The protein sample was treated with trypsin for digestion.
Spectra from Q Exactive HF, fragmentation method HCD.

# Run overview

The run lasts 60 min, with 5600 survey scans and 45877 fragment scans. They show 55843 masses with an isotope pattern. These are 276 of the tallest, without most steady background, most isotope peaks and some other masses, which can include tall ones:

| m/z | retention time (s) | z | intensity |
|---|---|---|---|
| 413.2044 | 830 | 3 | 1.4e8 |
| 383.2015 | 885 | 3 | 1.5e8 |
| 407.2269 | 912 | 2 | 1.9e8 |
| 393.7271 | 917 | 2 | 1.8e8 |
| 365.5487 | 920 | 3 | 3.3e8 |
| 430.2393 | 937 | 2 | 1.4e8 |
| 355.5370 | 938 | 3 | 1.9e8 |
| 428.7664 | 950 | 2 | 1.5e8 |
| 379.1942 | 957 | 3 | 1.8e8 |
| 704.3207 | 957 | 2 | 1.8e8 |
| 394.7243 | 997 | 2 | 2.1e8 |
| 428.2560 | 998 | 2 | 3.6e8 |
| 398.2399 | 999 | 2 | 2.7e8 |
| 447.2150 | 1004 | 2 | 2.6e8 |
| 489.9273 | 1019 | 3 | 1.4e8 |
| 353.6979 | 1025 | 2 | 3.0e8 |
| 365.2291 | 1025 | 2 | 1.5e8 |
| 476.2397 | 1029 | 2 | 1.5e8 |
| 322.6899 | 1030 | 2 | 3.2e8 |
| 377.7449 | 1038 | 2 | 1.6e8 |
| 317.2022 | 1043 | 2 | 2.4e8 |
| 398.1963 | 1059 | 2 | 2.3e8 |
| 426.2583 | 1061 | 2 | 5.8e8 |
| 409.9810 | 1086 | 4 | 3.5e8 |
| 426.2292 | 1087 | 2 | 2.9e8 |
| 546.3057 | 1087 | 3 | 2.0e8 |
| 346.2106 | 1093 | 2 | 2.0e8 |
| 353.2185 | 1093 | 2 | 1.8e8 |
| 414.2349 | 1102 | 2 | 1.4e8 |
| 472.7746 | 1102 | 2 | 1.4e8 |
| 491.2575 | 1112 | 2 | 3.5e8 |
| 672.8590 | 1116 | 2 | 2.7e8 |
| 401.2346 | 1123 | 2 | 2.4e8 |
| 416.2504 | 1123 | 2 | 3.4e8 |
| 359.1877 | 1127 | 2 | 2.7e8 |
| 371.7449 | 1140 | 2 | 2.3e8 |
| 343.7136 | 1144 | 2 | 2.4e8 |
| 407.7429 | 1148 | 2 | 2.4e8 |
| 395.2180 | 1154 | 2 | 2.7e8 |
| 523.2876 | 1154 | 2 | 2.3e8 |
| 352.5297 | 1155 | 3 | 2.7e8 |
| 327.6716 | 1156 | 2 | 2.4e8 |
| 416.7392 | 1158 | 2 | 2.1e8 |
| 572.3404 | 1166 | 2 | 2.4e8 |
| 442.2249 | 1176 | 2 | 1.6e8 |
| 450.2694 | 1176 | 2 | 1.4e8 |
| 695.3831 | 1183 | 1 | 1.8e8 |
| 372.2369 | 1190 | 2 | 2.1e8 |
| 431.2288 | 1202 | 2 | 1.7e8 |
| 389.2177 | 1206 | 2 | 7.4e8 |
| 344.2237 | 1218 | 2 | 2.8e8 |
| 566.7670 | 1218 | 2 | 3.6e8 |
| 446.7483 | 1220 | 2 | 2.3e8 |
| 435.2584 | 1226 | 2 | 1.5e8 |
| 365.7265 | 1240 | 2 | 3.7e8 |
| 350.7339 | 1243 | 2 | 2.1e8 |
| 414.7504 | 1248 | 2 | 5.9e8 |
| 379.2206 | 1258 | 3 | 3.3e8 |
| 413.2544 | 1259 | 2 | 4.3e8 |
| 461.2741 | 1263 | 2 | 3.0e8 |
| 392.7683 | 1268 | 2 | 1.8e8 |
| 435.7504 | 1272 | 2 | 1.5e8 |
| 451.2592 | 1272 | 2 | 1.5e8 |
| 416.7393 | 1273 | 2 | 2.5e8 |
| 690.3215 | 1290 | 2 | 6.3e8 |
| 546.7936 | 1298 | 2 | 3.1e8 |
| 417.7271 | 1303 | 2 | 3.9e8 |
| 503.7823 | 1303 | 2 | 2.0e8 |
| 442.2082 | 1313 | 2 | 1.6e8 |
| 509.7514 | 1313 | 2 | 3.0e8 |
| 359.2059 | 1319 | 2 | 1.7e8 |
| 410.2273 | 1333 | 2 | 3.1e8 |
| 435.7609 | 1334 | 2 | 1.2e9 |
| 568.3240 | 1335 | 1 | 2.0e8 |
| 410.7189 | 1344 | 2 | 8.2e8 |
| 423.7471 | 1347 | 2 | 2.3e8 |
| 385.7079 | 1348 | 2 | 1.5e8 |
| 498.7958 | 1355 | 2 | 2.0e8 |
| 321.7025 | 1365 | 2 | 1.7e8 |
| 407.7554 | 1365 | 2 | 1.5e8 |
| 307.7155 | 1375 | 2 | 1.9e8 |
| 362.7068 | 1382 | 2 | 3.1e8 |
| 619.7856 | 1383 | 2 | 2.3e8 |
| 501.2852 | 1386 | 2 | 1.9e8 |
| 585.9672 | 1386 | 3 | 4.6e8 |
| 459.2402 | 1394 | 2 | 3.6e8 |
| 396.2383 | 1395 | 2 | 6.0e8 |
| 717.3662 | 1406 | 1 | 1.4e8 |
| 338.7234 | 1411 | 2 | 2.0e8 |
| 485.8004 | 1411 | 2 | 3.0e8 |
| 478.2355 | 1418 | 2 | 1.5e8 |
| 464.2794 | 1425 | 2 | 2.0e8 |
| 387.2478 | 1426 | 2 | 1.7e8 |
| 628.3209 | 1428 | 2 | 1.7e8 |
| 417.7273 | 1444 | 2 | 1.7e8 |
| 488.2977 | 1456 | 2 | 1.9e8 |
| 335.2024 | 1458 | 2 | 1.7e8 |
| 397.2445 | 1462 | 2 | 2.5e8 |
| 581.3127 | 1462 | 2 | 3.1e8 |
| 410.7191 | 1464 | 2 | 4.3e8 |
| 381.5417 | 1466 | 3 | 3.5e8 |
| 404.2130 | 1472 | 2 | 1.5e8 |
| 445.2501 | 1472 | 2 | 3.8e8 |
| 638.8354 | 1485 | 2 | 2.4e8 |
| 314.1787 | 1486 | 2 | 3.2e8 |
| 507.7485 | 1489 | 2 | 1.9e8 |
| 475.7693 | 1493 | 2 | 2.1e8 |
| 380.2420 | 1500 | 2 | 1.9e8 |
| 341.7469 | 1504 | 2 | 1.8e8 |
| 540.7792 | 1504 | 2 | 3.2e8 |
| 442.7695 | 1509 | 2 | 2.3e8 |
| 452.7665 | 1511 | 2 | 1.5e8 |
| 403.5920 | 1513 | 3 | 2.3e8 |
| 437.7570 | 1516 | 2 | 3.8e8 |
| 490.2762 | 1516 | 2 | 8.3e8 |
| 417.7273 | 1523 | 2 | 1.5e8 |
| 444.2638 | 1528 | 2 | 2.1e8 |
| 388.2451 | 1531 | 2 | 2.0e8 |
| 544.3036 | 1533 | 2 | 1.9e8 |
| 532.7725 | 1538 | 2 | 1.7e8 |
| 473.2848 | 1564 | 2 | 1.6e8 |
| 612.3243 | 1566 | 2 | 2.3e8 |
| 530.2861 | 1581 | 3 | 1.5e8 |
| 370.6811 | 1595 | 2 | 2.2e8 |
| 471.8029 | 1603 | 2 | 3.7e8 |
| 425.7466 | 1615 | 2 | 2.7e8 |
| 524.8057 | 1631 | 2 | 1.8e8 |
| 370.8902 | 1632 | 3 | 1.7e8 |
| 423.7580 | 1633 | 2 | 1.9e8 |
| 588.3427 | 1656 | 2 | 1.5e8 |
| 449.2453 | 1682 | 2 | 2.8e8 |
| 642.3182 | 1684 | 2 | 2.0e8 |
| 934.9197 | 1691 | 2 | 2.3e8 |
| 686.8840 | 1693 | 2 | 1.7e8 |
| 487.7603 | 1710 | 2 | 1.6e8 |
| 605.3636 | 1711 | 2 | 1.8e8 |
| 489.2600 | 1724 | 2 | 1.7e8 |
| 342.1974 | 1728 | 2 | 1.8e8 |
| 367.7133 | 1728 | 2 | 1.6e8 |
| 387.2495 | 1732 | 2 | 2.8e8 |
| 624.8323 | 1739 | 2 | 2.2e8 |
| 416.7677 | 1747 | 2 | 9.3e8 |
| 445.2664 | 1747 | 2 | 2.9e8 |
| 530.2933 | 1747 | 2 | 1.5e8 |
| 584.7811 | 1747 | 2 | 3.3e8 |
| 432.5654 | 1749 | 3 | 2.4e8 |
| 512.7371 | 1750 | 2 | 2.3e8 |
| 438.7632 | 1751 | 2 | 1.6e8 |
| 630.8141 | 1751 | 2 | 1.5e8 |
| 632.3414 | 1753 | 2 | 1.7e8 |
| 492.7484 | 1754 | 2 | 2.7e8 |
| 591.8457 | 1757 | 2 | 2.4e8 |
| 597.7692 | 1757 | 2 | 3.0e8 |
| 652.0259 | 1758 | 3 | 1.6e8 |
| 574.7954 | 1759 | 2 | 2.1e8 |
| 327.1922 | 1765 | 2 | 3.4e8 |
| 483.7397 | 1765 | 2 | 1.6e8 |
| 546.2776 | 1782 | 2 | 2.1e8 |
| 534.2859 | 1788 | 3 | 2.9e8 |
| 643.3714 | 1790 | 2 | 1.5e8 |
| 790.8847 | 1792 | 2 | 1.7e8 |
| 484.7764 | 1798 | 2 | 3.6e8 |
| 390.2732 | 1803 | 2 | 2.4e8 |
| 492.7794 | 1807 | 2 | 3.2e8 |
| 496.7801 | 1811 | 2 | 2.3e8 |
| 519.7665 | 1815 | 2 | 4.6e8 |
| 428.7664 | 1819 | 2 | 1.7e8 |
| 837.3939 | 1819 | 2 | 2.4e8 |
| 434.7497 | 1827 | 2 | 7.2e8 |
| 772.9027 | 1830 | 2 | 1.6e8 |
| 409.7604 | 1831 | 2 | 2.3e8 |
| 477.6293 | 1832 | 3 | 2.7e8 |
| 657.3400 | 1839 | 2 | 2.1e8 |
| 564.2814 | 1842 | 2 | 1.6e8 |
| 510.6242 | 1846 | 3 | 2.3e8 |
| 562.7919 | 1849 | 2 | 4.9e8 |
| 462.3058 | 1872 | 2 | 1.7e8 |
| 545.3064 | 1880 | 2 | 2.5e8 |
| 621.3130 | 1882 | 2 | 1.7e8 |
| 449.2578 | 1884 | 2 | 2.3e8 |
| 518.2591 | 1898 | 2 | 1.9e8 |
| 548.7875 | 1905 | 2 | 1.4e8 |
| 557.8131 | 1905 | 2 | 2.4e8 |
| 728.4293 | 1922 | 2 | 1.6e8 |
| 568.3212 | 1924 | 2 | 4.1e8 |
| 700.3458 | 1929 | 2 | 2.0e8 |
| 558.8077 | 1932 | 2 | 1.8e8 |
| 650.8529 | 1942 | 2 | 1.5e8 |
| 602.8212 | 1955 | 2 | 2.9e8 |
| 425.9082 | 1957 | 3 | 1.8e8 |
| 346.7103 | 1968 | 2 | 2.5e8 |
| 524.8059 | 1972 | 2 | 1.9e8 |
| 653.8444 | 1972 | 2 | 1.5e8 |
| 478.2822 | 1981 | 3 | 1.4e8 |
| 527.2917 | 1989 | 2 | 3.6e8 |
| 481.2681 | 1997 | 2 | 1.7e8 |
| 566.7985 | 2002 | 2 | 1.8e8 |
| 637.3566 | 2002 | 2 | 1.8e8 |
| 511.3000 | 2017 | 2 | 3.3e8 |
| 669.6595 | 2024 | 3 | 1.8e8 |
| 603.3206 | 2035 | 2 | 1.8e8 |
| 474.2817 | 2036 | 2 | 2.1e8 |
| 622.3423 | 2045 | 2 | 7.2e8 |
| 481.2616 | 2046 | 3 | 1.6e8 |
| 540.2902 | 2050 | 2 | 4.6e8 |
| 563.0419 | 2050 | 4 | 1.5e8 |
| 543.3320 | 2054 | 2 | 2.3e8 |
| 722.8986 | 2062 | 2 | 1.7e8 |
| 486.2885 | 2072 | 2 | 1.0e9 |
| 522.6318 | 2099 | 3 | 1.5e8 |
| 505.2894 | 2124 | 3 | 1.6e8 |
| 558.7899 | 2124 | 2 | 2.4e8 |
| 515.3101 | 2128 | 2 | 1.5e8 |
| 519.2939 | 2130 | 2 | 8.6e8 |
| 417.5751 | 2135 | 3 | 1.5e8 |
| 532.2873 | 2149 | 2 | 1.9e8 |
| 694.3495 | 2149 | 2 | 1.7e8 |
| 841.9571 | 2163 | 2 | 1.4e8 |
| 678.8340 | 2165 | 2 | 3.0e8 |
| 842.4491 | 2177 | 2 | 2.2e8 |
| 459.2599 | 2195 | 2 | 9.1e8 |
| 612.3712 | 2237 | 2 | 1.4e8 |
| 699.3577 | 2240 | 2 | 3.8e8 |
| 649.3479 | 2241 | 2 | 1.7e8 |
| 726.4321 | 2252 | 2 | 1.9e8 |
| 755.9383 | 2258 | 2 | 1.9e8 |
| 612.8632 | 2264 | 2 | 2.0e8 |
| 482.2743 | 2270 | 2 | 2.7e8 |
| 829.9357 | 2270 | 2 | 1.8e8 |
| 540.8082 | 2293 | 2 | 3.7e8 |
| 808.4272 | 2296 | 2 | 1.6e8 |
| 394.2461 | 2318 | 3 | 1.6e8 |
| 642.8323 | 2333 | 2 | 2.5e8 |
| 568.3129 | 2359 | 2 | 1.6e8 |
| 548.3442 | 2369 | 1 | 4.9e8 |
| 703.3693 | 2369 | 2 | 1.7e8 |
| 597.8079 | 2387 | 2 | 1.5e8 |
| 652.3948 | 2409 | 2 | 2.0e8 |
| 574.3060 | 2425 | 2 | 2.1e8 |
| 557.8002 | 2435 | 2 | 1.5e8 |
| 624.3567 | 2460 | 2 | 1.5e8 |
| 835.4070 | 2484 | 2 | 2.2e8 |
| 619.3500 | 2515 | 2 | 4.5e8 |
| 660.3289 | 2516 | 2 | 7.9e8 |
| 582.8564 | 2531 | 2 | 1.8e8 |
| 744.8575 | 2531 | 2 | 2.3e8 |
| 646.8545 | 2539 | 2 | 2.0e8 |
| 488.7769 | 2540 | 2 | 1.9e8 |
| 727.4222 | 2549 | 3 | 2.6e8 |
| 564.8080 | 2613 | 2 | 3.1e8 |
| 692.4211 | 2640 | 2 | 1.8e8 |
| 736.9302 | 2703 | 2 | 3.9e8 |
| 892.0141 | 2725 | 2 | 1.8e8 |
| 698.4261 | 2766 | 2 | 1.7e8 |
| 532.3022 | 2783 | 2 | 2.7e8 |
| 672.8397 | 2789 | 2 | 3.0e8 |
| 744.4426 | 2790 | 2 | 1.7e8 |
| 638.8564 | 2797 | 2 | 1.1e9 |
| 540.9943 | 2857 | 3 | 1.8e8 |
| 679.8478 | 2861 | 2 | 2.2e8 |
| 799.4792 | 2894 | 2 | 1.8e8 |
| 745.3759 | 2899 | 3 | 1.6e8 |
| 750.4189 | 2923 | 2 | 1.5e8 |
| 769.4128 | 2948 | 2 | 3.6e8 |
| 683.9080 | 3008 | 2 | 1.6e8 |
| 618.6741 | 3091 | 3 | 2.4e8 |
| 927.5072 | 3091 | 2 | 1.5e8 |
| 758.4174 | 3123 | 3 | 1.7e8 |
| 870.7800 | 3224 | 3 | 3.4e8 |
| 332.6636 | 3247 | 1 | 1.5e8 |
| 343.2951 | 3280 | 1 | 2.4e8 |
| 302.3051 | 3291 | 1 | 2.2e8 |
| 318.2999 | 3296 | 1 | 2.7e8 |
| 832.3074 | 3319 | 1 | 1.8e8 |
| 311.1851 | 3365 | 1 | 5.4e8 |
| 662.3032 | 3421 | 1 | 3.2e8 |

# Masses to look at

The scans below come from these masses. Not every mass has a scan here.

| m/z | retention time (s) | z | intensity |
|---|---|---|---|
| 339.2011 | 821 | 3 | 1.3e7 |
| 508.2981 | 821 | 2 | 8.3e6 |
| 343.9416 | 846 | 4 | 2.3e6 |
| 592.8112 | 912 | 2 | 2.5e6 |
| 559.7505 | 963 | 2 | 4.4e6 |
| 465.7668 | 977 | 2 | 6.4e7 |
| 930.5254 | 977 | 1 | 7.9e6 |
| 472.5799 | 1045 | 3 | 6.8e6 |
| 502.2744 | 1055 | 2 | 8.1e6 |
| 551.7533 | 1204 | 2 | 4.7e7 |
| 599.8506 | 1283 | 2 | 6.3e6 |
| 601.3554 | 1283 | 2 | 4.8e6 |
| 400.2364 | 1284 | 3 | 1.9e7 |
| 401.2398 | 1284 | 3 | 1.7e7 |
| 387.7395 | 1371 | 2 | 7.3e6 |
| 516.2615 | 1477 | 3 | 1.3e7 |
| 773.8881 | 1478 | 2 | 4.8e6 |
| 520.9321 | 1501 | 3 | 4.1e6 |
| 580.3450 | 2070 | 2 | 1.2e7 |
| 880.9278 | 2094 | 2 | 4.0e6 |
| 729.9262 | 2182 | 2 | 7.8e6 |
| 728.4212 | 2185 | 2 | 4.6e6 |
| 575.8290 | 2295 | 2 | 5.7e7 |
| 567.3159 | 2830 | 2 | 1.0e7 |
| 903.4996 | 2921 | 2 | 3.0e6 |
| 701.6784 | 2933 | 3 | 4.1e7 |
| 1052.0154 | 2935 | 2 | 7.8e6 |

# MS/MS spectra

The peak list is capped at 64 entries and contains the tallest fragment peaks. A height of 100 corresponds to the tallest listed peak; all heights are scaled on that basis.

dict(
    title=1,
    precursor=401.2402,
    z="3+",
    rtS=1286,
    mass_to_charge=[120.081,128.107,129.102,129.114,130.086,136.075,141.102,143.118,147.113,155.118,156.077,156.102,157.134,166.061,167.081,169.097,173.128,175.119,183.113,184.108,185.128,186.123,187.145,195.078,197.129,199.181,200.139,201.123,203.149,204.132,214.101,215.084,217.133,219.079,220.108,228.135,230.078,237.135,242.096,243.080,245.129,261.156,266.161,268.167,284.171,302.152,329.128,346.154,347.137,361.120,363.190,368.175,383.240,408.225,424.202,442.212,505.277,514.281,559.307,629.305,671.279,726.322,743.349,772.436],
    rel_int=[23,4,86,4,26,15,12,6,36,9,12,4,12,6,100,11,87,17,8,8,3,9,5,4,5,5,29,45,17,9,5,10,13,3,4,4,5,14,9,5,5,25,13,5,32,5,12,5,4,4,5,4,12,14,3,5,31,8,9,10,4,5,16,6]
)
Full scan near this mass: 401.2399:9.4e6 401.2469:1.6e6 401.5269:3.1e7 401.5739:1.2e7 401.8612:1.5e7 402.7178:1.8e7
Assignments: 120.081 is imm F, 129.102 is y1-H2O, 130.086 is y1-NH3, 147.113 is y1, 186.123 is y2-H2O, 200.139 is a2, 204.132 is y2, 228.135 is b2, 261.156 is y3, 268.167 is internal-PAV, 302.152 is internal-PFG, 408.225 is y4, 505.277 is y5, 772.436 is y8
Best match: NIAKPAVPFGGK as its M+3 isotope, high

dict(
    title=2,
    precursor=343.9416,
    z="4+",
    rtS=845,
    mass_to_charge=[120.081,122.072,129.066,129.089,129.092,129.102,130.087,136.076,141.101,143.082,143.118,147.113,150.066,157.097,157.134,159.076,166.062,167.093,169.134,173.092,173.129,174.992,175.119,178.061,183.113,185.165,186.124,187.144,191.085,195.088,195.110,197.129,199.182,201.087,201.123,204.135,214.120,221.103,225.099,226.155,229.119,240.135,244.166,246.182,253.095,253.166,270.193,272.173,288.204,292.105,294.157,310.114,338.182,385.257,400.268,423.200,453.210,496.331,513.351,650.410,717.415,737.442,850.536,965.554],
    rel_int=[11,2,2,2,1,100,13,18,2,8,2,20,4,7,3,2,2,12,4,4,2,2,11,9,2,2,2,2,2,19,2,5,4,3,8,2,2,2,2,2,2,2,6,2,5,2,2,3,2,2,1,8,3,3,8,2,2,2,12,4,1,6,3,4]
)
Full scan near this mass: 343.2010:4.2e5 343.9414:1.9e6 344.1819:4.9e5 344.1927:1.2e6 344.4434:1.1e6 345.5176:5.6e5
Assignments: 129.102 is y1-H2O, 130.087 is y1-NH3, 147.113 is y1, 186.124 is a3, 214.120 is b3, 226.155 is y2-H2O, 244.166 is y2, 294.157 is internal-VGH, 310.114 is internal-GHD, 338.182 is internal-LSH, 400.268 is y3, 423.200 is internal-GHDL, 453.210 is internal-HDLS, 513.351 is y4, 650.410 is y5, 737.442 is y6, 850.536 is y7, 965.554 is y8
Best match: GGVGHDLSHIRPK, high

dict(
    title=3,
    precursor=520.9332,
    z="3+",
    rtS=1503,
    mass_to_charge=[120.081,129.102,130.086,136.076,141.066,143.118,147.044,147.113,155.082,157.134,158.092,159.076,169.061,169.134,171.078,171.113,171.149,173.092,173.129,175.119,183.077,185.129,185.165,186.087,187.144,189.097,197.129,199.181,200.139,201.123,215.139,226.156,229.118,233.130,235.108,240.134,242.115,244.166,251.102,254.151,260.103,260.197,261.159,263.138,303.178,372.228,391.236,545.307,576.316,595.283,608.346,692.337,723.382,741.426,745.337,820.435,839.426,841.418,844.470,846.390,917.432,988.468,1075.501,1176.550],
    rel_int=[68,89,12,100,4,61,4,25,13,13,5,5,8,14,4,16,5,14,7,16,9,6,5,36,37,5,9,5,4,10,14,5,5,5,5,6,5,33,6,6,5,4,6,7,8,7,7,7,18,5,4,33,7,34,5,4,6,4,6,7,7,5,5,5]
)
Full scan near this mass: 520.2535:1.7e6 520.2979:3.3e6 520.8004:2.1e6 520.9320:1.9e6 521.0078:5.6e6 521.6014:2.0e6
Assignments: 129.102 is y1-H2O, 130.086 is y1-NH3, 143.118 is a2, 147.113 is y1, 171.113 is b2, 244.166 is a3, 254.151 is b3-H2O, 846.390 is y6, 917.432 is y7, 988.468 is y8, 1075.501 is y9, 1176.550 is y10
Best match: GITITSAATTC[Propionamide]HWK, medium

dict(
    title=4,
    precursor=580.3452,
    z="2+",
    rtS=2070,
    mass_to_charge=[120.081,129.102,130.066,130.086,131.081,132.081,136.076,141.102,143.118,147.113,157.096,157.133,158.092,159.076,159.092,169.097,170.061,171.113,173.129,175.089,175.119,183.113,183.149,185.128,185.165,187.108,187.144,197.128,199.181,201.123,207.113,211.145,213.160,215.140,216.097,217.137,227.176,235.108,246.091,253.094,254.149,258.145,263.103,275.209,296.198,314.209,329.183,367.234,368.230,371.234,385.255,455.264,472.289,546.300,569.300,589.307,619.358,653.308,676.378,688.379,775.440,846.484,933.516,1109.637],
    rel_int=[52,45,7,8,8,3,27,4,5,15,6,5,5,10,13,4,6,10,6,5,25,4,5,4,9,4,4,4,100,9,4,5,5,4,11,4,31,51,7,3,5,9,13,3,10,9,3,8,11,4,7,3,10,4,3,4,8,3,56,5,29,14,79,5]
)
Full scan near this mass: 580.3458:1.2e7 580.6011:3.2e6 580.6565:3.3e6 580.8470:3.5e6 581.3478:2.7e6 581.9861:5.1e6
Assignments: 120.081 is imm F, 129.102 is internal-VG-CO, 131.081 is internal-SA-CO, 143.118 is internal-AV-CO, 157.096 is internal-VG, 158.092 is y1-NH3, 159.076 is internal-SA, 171.113 is internal-AV, 173.129 is internal-IS-CO, 175.119 is y1, 183.113 is internal-IS-H2O, 183.149 is internal-PL-CO, 199.181 is a2, 201.123 is internal-IS, 207.113 is internal-FS-CO, 211.145 is internal-PL, 227.176 is b2, 235.108 is internal-FS, 258.145 is internal-SAV, 296.198 is b3-H2O, 314.209 is b3, 367.234 is b4-H2O, 368.230 is y3-NH3, 385.255 is y3, 455.264 is y4-NH3, 472.289 is y4, 619.358 is y5, 676.378 is y6, 775.440 is b8, 846.484 is y8, 933.516 is y9
Best match: LISAVGFSPLR, high

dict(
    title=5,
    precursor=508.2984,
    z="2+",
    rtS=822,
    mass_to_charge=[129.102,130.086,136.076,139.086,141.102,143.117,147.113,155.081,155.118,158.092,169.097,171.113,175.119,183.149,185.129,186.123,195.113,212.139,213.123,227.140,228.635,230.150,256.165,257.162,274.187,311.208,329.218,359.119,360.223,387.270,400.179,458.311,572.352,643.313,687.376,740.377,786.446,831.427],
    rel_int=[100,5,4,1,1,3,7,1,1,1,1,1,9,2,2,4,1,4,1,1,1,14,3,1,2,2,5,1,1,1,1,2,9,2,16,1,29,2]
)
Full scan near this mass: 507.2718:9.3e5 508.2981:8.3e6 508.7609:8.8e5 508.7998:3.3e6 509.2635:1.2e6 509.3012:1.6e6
Assignments: 158.092 is y1-NH3, 175.119 is y1, 212.139 is b2-H2O, 213.123 is b2-NH3, 230.150 is b2, 257.162 is y2-NH3, 274.187 is y2, 311.208 is b3-H2O, 329.218 is b3, 387.270 is y3, 400.179 is internal-VDNA, 458.311 is y4, 572.352 is y5, 687.376 is y6, 786.446 is y7
Best match: TKVDNAIVR, high

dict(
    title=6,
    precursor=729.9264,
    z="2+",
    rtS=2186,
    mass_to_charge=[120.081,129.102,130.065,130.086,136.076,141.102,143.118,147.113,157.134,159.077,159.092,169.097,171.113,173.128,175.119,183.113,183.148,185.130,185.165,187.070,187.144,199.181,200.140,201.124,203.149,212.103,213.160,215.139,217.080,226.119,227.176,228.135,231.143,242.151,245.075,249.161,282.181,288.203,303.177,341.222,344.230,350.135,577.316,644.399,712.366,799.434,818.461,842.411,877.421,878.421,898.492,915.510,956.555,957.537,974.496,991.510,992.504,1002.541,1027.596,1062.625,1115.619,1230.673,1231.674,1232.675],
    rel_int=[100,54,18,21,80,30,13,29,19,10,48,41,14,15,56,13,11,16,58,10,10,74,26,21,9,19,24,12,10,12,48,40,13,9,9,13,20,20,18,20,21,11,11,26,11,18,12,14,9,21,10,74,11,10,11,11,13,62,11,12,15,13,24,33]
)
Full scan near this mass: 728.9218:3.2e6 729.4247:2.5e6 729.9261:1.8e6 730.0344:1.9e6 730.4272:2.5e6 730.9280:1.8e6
Assignments: 175.119 is y1, 199.181 is a2, 227.176 is b2, 288.203 is y2, 341.222 is b3, 577.316 is y5, 818.461 is y7, 915.510 is y8, 1002.541 is y9, 1115.619 is y10
Best match: IINISPQLGMTIR as its M+3 isotope, high

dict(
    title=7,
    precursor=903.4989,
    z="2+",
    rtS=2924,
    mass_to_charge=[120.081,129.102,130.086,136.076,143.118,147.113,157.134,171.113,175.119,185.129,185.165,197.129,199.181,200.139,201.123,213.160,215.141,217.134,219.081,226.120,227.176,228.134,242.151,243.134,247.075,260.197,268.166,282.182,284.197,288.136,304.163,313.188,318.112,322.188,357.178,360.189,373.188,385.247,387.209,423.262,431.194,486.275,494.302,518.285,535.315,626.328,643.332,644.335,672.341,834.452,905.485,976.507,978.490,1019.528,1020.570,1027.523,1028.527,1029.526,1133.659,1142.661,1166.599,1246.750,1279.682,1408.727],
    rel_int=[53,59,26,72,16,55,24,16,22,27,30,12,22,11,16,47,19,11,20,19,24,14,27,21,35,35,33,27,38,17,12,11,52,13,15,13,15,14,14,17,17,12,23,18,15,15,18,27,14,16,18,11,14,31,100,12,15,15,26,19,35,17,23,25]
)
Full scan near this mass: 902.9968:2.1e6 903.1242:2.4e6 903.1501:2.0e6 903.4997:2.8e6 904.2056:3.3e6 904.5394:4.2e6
Assignments: 120.081 is imm F, 129.102 is y1-H2O, 130.086 is y1-NH3, 147.113 is y1, 219.081 is a2, 247.075 is b2, 260.197 is y2, 313.188 is internal-ALQ, 318.112 is b3, 373.188 is internal-PQF, 431.194 is b4, 486.275 is internal-LPQF, 518.285 is y5-NH3, 535.315 is y5, 672.341 is b6, 1020.570 is y9, 1133.659 is y10, 1246.750 is y11
Best match: DMALQLLPQFISTSLK as its M+1 isotope, high

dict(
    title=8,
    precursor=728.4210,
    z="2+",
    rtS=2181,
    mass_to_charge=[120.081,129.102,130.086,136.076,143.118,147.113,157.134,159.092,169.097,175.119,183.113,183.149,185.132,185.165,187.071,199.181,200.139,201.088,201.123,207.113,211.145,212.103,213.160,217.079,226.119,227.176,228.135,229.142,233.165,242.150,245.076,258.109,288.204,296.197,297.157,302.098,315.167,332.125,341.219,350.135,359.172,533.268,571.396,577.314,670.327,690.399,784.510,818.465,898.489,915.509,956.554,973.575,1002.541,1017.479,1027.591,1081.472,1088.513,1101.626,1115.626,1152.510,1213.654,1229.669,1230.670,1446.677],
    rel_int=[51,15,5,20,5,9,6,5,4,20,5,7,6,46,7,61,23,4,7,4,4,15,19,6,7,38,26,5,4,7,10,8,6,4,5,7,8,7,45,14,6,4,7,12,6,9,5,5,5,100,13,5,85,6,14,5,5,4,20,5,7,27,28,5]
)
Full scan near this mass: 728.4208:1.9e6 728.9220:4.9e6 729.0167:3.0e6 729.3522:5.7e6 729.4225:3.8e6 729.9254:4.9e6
Assignments: 175.119 is y1, 183.113 is internal-IS-H2O, 199.181 is a2, 200.139 is internal-IN-CO, 201.123 is internal-IS, 226.119 is internal-PQ, 227.176 is b2, 228.135 is internal-IN, 242.150 is internal-QL, 288.204 is y2, 297.157 is internal-NIS-H2O, 315.167 is internal-NIS, 341.219 is b3, 577.314 is y5, 690.399 is y6, 818.465 is y7, 898.489 is y8-NH3, 915.509 is y8, 1002.541 is y9, 1115.626 is y10, 1229.669 is y11, 1230.670 is y11 13C
Best match: IINISPQLGMTIR, high
Further peaks fit a co-eluting peptide: VLFSDLPNFATYM[Oxidation]HNSGQK (3+, m/z 729.02): 147.113 is y1, 213.160 is b2, 533.268 is y5, 670.327 is y6, 1081.472 is y9, 1152.510 is y10

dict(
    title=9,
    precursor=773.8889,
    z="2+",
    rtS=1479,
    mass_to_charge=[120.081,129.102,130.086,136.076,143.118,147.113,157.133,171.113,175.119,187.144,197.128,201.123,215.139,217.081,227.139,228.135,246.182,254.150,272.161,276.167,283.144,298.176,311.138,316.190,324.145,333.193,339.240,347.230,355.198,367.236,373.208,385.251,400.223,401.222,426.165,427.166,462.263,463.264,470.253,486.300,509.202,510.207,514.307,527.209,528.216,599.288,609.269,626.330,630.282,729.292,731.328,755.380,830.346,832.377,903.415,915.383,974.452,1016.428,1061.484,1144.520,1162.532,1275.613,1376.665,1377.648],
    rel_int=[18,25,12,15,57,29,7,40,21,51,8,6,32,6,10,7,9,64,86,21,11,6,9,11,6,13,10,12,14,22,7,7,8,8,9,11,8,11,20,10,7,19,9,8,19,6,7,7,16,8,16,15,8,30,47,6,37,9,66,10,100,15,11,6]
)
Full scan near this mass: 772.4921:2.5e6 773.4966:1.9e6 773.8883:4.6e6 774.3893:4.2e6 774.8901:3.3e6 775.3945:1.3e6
Assignments: 129.102 is y1-H2O, 130.086 is y1-NH3, 143.118 is a2, 147.113 is y1, 171.113 is b2, 187.144 is internal-IT-CO, 197.128 is internal-IT-H2O, 215.139 is internal-IT, 254.150 is b3-H2O, 272.161 is b3, 298.176 is internal-TIT-H2O, 316.190 is internal-TIT, 324.145 is internal-HW, 333.193 is y2, 367.236 is b4-H2O, 373.208 is internal-ITSA, 470.253 is y3, 630.282 is y4, 731.328 is y5, 832.377 is y6, 903.415 is y7, 974.452 is y8, 1061.484 is y9, 1144.520 is y10-H2O, 1162.532 is y10, 1275.613 is y11, 1376.665 is y12
Best match: GITITSAATTC[Carbamidomethyl]HWK, high

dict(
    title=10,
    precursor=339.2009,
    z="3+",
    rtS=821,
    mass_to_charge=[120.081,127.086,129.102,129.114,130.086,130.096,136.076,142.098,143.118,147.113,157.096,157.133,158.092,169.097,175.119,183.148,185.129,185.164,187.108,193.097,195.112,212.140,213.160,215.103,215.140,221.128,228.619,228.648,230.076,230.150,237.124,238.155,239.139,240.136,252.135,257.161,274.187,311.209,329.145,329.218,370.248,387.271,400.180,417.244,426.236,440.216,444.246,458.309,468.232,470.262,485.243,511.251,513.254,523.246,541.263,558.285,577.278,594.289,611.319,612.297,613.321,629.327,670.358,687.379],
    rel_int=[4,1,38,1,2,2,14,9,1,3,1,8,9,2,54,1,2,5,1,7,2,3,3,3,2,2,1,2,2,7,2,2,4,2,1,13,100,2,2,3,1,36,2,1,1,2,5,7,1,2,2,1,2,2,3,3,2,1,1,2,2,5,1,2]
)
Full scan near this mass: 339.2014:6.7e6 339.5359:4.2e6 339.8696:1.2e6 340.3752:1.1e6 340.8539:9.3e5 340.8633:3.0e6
Same neutral mass as scan 5, in a different charge state and at about the same time. The peaks in common include scan 5's b2, b3, y1, y2, y3, y4 and y6.
Assignments: 129.114 is imm R, 157.133 is internal-AI-CO, 158.092 is y1-NH3, 175.119 is y1, 185.129 is internal-AI, 185.164 is internal-IV-CO, 187.108 is internal-VD-CO, 212.140 is b2-H2O, 213.160 is internal-IV, 215.103 is internal-VD, 230.076 is internal-DN, 230.150 is b2, 257.161 is y2-NH3, 274.187 is y2, 311.209 is b3-H2O, 329.145 is internal-VDN, 329.218 is b3, 370.248 is y3-NH3, 387.271 is y3, 400.180 is internal-VDNA, 426.236 is b4-H2O, 444.246 is b4, 458.309 is y4, 541.263 is b5-NH3, 558.285 is b5, 611.319 is b6-H2O, 612.297 is b6-NH3, 629.327 is b6, 670.358 is y6-NH3, 687.379 is y6
Best match: TKVDNAIVR, high

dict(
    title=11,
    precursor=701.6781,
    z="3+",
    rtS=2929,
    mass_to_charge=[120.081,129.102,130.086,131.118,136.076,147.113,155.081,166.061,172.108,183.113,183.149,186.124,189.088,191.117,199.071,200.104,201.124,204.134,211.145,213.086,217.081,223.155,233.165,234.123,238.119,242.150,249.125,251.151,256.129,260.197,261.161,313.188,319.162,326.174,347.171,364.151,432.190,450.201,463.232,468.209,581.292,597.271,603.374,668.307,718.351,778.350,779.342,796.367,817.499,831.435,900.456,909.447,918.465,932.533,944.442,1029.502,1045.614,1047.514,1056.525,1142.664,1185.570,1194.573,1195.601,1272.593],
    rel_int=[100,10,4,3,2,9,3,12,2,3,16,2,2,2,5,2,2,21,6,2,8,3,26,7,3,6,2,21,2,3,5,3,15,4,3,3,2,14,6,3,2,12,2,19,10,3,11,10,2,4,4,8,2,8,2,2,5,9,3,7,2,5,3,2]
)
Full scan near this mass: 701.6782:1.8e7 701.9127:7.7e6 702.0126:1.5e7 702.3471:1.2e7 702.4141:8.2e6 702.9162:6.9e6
Assignments: 120.081 is imm F, 129.102 is y1-H2O, 130.086 is y1-NH3, 147.113 is y1, 155.081 is internal-PG, 172.108 is internal-QA-CO, 183.113 is internal-LS-H2O, 186.124 is y2-H2O, 189.088 is internal-SE-CO, 199.071 is internal-SE-H2O, 200.104 is internal-QA, 201.124 is internal-LS, 204.134 is y2, 213.086 is internal-PD, 217.081 is internal-SE, 223.155 is a2, 238.119 is internal-PGT-H2O, 242.150 is internal-LQ, 251.151 is b2, 256.129 is internal-PGT, 313.188 is internal-LQA, 319.162 is y3, 347.171 is internal-QAF, 364.151 is internal-SEF, 432.190 is y4-H2O, 450.201 is y4, 463.232 is b4, 468.209 is internal-PDPGT, 581.292 is internal-PDPGTL, 597.271 is y5, 668.307 is y6, 718.351 is b7, 778.350 is y7-H2O, 779.342 is y7-NH3, 796.367 is y7, 831.435 is b8, 900.456 is b9-H2O, 909.447 is y8, 918.465 is b9, 1029.502 is b10-H2O, 1047.514 is b10, 1056.525 is y9, 1185.570 is y10, 1194.573 is b11, 1272.593 is y11
Best match: IHPDPGTLSEFLQAFMDGK, high
Further peaks fit a co-eluting peptide: FIPLDTLETLLK (2+, m/z 701.91): 260.197 is y2, 261.161 is b2, 603.374 is y5, 817.499 is y7, 932.533 is y8, 1045.614 is y9, 1142.664 is y10

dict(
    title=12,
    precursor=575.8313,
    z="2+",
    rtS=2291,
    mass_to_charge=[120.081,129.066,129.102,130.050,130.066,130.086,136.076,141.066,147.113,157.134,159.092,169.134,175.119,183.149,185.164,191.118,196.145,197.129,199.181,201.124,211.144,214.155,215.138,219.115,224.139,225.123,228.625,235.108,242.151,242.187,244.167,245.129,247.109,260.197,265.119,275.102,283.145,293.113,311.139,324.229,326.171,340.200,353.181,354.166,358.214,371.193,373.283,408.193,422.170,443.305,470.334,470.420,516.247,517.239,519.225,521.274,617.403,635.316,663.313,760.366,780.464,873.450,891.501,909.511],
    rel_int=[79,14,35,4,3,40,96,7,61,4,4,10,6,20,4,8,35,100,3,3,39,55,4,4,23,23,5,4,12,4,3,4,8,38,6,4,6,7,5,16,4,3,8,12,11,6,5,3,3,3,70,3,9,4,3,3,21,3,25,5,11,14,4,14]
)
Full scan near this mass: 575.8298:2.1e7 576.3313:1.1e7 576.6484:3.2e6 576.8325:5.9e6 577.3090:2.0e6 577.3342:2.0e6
Assignments: 120.081 is imm F, 129.102 is y1-H2O, 130.086 is y1-NH3, 136.076 is imm Y, 147.113 is y1, 183.149 is internal-PL-CO, 211.144 is internal-PL, 214.155 is a2, 224.139 is b2-H2O, 225.123 is b2-NH3, 242.151 is b2, 242.187 is y2-H2O, 245.129 is internal-FP, 260.197 is y2, 265.119 is internal-EY-CO, 275.102 is internal-EY-H2O, 283.145 is internal-YF-CO, 293.113 is internal-EY, 311.139 is internal-YF, 324.229 is internal-PLI, 353.181 is b3-H2O, 354.166 is b3-NH3, 358.214 is internal-FPL, 371.193 is b3, 373.283 is y3, 408.193 is internal-YFP, 470.334 is y4, 516.247 is b4-H2O, 521.274 is internal-YFPL, 617.403 is y5, 663.313 is b5-H2O, 760.366 is b6-H2O, 780.464 is y6, 873.450 is b7-H2O, 891.501 is y7-H2O, 909.511 is y7
Best match: QLEYFPLIK, medium or QIEYFPLIK, very low
Leucine and isoleucine cannot be told apart here.

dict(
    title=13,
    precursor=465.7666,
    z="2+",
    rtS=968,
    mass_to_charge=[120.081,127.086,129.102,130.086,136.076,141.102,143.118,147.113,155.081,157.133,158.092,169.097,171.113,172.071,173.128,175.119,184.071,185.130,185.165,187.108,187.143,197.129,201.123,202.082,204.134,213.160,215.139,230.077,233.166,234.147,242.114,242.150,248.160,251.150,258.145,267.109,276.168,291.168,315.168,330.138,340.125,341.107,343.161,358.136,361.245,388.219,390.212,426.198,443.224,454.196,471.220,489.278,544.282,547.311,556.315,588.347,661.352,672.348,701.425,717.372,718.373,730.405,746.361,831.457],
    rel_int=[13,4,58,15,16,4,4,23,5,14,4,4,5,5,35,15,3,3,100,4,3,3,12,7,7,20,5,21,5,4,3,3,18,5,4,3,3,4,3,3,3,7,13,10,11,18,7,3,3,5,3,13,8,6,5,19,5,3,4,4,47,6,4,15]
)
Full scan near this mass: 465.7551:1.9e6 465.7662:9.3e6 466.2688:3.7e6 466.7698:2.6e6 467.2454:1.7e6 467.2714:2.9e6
Assignments: 129.102 is y1-H2O, 130.086 is y1-NH3, 147.113 is y1, 185.165 is a2, 213.160 is b2, 248.160 is y2, 358.136 is internal-GNGE, 361.245 is y3, 547.311 is y5, 661.352 is y6, 718.373 is y7, 831.457 is y8
Best match: VLGNGEITK, high

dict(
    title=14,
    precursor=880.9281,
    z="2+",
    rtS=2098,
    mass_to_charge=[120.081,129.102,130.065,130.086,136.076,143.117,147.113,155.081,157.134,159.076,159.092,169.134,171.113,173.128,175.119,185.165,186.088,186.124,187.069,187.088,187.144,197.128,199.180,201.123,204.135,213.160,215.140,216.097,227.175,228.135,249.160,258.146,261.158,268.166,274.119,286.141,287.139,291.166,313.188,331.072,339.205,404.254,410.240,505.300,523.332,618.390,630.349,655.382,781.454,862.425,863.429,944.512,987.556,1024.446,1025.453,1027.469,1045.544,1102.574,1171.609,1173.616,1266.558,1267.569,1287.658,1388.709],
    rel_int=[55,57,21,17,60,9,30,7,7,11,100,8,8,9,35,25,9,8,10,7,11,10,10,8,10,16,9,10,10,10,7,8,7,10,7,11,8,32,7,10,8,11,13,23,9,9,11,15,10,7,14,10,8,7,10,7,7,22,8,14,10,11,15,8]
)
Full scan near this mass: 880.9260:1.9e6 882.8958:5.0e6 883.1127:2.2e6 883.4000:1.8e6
Assignments: nothing assigned
Best match: unknown

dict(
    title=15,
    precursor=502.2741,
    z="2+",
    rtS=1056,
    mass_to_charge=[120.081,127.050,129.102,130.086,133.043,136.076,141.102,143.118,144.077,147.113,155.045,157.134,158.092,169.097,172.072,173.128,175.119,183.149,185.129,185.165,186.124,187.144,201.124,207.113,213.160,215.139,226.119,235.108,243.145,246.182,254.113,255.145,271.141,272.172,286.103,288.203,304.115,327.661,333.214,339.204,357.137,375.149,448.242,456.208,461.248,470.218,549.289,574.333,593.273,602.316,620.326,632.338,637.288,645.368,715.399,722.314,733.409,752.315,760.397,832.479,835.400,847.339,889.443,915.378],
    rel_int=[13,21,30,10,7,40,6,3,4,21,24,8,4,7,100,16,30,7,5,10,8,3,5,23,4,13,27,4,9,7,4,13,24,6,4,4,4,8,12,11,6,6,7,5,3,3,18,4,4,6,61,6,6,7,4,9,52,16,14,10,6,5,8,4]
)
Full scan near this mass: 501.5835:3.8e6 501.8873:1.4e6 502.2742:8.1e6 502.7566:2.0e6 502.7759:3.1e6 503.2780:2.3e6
Assignments: 129.102 is y1-H2O, 130.086 is y1-NH3, 144.077 is a2, 147.113 is y1, 155.045 is b2-NH3, 157.134 is internal-LA-CO, 172.072 is b2, 185.129 is internal-LA, 185.165 is internal-VL-CO, 213.160 is internal-VL, 243.145 is a3, 246.182 is y2, 254.113 is b3-NH3, 271.141 is b3, 286.103 is internal-TDS-H2O, 304.115 is internal-TDS, 333.214 is y3, 375.149 is internal-ATDS, 448.242 is y4, 549.289 is y5, 602.316 is y6-H2O, 620.326 is y6, 715.399 is y7-H2O, 733.409 is y7, 832.479 is y8
Best match: GNVLATDSVK, high
Further peaks fit a co-eluting peptide: IEDALNATR (2+, m/z 501.77): 175.119 is y1, 461.248 is y4, 574.333 is y5, 645.368 is y6, 760.397 is y7, 889.443 is y8

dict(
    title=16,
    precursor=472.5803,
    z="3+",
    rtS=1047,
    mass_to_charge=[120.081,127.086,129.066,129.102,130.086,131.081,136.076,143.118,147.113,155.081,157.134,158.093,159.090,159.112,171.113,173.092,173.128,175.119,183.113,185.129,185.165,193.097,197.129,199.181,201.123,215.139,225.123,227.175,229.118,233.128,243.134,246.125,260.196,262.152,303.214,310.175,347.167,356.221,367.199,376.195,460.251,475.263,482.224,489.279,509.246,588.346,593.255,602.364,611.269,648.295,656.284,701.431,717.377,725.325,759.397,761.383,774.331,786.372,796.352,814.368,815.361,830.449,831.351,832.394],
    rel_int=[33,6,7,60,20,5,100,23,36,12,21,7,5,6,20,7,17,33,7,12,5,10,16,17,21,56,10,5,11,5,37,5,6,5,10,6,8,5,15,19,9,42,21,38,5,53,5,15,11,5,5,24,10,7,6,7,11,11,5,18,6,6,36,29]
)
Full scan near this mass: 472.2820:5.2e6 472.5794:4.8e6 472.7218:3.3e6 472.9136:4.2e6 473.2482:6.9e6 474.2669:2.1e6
Assignments: 158.093 is y1-NH3, 175.119 is y1, 262.152 is y2, 376.195 is y3, 489.279 is y4, 509.246 is b5-H2O, 602.364 is y5, 725.325 is b7-H2O, 786.372 is a8, 796.352 is b8-H2O, 814.368 is b8
Best match: EGRPSESAILNSR, fairly high

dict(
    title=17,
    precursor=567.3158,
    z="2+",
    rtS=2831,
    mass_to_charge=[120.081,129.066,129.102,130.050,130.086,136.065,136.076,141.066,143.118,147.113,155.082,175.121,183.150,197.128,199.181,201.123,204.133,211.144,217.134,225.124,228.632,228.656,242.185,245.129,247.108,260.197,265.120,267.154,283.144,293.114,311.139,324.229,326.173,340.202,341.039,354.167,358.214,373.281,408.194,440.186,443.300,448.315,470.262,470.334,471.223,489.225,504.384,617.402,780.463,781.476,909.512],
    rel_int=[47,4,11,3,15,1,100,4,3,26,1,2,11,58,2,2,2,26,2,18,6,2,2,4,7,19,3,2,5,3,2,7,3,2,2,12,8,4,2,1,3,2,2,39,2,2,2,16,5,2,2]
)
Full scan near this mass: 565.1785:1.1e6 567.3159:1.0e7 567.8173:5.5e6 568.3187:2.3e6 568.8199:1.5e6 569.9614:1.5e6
Assignments: 120.081 is imm F, 129.102 is y1-H2O, 130.086 is y1-NH3, 136.076 is imm Y, 147.113 is y1, 183.150 is internal-PL-CO, 197.128 is a2, 211.144 is internal-PL, 217.134 is internal-FP-CO, 225.124 is b2, 242.185 is y2-H2O, 245.129 is internal-FP, 260.197 is y2, 265.120 is internal-EY-CO, 283.144 is internal-YF-CO, 293.114 is internal-EY, 311.139 is internal-YF, 324.229 is internal-PLI, 326.173 is a3, 354.167 is b3, 358.214 is internal-FPL, 373.281 is y3, 408.194 is internal-YFP, 470.334 is y4, 617.402 is y5, 780.463 is y6, 909.512 is y7
Best match: [Gln->pyro-Glu]-QLEYFPLIK, medium or [Gln->pyro-Glu]-QIEYFPLIK, very low
Leucine and isoleucine cannot be told apart here.

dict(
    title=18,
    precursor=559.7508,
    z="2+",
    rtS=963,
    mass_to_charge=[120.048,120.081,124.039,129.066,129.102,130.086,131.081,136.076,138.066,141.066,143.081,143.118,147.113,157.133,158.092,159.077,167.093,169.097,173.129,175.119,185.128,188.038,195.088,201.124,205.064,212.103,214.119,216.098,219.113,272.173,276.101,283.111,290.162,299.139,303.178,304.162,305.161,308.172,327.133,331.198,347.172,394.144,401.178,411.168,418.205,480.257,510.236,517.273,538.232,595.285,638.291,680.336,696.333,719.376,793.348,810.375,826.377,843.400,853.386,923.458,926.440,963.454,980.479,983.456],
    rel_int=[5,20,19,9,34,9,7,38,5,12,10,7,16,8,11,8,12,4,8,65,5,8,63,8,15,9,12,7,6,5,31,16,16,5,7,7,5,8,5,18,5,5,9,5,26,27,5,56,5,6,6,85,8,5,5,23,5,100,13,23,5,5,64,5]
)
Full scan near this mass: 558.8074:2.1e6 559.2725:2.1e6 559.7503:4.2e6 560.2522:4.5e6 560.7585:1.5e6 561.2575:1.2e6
Assignments: 129.066 is b2, 136.076 is imm Y, 158.092 is y1-NH3, 175.119 is y1, 205.064 is internal-GM[Oxidation], 212.103 is b3-CH4SO, 214.119 is internal-VN, 276.101 is b3, 299.139 is internal-YY-CO, 304.162 is y2, 327.133 is internal-YY, 401.178 is y3-NH3, 418.205 is y3, 517.273 is y4, 538.232 is b5-CH4SO, 680.336 is y5, 826.377 is y6-NH3, 843.400 is y6, 926.440 is y7-CH4SO, 983.456 is y8-CH4SO
Best match: AGM[Oxidation]YYVNER, high

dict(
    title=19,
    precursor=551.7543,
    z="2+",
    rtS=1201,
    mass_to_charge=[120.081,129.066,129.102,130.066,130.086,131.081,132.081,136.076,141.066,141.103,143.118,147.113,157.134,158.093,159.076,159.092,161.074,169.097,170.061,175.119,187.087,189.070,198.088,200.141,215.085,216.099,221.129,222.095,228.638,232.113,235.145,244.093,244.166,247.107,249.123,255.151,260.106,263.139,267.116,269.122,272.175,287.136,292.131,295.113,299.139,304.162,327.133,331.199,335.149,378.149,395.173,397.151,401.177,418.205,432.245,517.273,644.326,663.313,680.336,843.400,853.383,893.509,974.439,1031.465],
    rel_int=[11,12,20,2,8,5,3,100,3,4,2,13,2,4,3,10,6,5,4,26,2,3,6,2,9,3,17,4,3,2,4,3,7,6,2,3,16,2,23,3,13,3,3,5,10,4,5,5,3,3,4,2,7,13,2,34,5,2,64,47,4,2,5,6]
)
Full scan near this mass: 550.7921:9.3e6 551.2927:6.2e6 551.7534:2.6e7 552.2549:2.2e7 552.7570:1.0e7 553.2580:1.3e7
Relative to scan 18, the neutral mass is about 15.99 Da lighter. The peaks in common include that scan's b2, y1, y2, y3, y4, y5 and y6. Moved by the same mass: scan 18's b3 to 260.106.
Assignments: 129.066 is b2, 136.076 is imm Y, 158.093 is y1-NH3, 161.074 is internal-GM-CO, 175.119 is y1, 189.070 is internal-GM, 216.099 is internal-NE-CO, 232.113 is a3, 235.145 is internal-YV-CO, 244.093 is internal-NE, 260.106 is b3, 263.139 is internal-YV, 267.116 is internal-MY-CO, 287.136 is y2-NH3, 295.113 is internal-MY, 299.139 is internal-YY-CO, 304.162 is y2, 327.133 is internal-YY, 401.177 is y3-NH3, 418.205 is y3, 517.273 is y4, 663.313 is y5-NH3, 680.336 is y5, 843.400 is y6, 974.439 is y7, 1031.465 is y8
Best match: AGMYYVNER, high

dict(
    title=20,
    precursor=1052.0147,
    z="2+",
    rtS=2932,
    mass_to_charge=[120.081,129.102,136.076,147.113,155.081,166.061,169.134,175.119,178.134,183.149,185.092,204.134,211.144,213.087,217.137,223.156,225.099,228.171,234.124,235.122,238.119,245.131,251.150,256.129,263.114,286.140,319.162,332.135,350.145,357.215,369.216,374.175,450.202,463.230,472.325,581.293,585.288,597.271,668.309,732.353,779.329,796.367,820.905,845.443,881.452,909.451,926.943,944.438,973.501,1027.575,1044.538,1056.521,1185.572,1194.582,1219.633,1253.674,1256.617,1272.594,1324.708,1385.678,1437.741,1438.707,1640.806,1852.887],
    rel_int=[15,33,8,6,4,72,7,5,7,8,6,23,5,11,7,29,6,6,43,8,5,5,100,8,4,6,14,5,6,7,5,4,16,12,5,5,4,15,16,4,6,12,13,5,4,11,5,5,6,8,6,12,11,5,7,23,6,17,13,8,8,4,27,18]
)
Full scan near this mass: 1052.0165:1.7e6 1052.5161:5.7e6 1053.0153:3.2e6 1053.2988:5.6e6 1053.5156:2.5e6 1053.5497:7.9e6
The same neutral mass as scan 11, at another charge and at about the same time. Recurring here: scan 11's y4, y5, y6, y7, y8, y9, y10 and y11.
Assignments: 120.081 is imm F, 129.102 is y1-H2O, 147.113 is y1, 155.081 is internal-PG, 185.092 is internal-PD-CO, 204.134 is y2, 213.087 is internal-PD, 223.156 is a2, 238.119 is internal-PGT-H2O, 251.150 is b2, 256.129 is internal-PGT, 319.162 is y3, 350.145 is internal-HPD, 369.216 is internal-PGTL, 450.202 is y4, 463.230 is b4, 581.293 is internal-PDPGTL, 585.288 is internal-PGTLSE, 597.271 is y5, 668.309 is y6, 796.367 is y7, 820.905 is y15²⁺, 909.451 is y8, 926.943 is y17²⁺, 1056.521 is y9, 1185.572 is y10, 1194.582 is b11, 1272.594 is y11, 1385.678 is y12, 1640.806 is y15, 1852.887 is y17
Best match: IHPDPGTLSEFLQAFMDGK, high

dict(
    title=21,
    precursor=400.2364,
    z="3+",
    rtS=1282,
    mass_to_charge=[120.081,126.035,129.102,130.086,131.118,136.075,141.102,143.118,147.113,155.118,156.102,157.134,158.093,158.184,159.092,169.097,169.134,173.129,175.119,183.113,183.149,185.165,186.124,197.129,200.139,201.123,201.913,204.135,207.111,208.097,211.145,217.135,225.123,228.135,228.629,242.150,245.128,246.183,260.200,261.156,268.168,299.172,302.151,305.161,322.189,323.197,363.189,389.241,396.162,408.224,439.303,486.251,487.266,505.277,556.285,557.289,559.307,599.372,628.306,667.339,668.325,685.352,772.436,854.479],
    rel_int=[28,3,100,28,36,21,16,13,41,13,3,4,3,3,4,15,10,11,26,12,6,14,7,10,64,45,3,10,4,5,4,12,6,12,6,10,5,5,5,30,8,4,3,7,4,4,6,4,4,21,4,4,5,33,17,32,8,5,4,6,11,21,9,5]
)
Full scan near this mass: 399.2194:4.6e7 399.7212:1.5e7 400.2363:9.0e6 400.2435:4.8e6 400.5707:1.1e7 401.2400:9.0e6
Assignments: 120.081 is imm F, 129.102 is y1-H2O, 130.086 is y1-NH3, 147.113 is y1, 186.124 is y2-H2O, 200.139 is a2, 204.135 is y2, 228.135 is b2, 261.156 is y3, 268.168 is internal-PAV, 299.172 is b3, 302.151 is internal-PFG, 408.224 is y4, 505.277 is y5, 772.436 is y8
Best match: NIAKPAVPFGGK, high

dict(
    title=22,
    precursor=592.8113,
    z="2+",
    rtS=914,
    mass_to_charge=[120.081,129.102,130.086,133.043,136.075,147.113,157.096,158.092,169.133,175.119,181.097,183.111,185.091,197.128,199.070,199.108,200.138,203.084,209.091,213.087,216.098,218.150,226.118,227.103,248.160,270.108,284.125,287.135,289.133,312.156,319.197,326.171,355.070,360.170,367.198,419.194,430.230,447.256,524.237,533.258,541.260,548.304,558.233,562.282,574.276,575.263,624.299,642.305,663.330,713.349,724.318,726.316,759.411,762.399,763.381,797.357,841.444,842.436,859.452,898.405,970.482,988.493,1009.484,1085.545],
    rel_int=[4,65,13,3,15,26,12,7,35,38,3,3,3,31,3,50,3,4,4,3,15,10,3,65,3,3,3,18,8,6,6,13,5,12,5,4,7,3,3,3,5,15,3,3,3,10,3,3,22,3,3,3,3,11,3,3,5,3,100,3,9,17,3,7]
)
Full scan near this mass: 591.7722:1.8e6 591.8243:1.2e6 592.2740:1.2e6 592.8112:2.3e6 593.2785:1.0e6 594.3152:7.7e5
Assignments: 129.102 is y1-H2O, 130.086 is y1-NH3, 147.113 is y1, 169.133 is a2, 197.128 is b2, 199.108 is internal-PE-CO, 200.138 is y2-H2O, 209.091 is internal-PE-H2O, 218.150 is y2, 227.103 is internal-PE, 312.156 is internal-PVD, 319.197 is y3, 326.171 is b3, 430.230 is y8²⁺, 447.256 is y4, 541.260 is internal-PVDTQ, 548.304 is y5, 642.305 is internal-PVDTQT, 663.330 is y6, 762.399 is y7, 841.444 is y8-H2O, 859.452 is y8, 970.482 is y9-H2O, 988.493 is y9, 1085.545 is y10
Best match: VPEPVDTQTAK, high

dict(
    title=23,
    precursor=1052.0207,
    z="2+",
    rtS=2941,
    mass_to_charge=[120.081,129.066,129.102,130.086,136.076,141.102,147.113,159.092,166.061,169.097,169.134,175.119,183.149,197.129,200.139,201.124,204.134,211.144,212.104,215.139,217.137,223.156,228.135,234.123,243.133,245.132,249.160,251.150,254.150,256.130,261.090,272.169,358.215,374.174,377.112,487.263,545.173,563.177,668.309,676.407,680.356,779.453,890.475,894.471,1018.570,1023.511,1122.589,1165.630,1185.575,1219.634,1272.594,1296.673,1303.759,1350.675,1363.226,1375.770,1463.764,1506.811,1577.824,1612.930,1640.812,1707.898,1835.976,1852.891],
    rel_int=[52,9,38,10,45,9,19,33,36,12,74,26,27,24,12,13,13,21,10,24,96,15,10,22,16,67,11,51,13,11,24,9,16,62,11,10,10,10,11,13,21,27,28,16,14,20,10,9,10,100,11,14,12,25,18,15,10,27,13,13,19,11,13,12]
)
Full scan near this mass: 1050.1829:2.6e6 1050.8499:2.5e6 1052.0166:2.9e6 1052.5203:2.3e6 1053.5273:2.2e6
Same precursor as scan 20 and at about the same time. Shared peaks include that scan's b2, y1, y2, y6, y11, y15 and y17.
Assignments: 120.081 is imm F, 129.102 is y1-H2O, 130.086 is y1-NH3, 147.113 is y1, 204.134 is y2, 223.156 is a2, 251.150 is b2, 668.309 is y6, 1272.594 is y11, 1640.812 is y15, 1852.891 is y17
Best match: IHPDPGTLSEFLQAFMDGK, fairly high

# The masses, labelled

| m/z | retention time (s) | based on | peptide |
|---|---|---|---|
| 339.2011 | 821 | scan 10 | TKVDNAIVR |
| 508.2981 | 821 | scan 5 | TKVDNAIVR |
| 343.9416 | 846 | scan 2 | GGVGHDLSHIRPK |
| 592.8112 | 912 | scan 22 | VPEPVDTQTAK |
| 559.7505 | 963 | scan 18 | AGM[Oxidation]YYVNER |
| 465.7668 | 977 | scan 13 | VLGNGEITK |
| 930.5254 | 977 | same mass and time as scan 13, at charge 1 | VLGNGEITK |
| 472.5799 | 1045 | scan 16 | EGRPSESAILNSR |
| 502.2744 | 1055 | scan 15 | GNVLATDSVK |
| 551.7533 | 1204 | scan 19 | AGMYYVNER |
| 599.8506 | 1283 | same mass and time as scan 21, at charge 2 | NIAKPAVPFGGK |
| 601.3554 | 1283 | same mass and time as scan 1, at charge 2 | NIAKPAVPFGGK as its M+3 isotope |
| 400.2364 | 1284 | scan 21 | NIAKPAVPFGGK |
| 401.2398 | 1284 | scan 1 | NIAKPAVPFGGK as its M+3 isotope |
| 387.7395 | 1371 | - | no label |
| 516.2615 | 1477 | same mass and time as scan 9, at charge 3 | GITITSAATTC[Carbamidomethyl]HWK |
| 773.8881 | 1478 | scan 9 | GITITSAATTC[Carbamidomethyl]HWK |
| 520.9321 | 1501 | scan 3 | GITITSAATTC[Propionamide]HWK (uncertain) |
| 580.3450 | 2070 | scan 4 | LISAVGFSPLR |
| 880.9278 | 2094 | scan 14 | no label |
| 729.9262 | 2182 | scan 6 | IINISPQLGMTIR as its M+3 isotope |
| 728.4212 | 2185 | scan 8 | IINISPQLGMTIR |
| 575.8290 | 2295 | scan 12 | QLEYFPLIK (I or L uncertain) |
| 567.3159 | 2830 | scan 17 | [Gln->pyro-Glu]-QLEYFPLIK (I or L uncertain) |
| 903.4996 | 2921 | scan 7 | DMALQLLPQFISTSLK as its M+1 isotope |
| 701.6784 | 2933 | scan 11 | IHPDPGTLSEFLQAFMDGK |
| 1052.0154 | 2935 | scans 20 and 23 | IHPDPGTLSEFLQAFMDGK |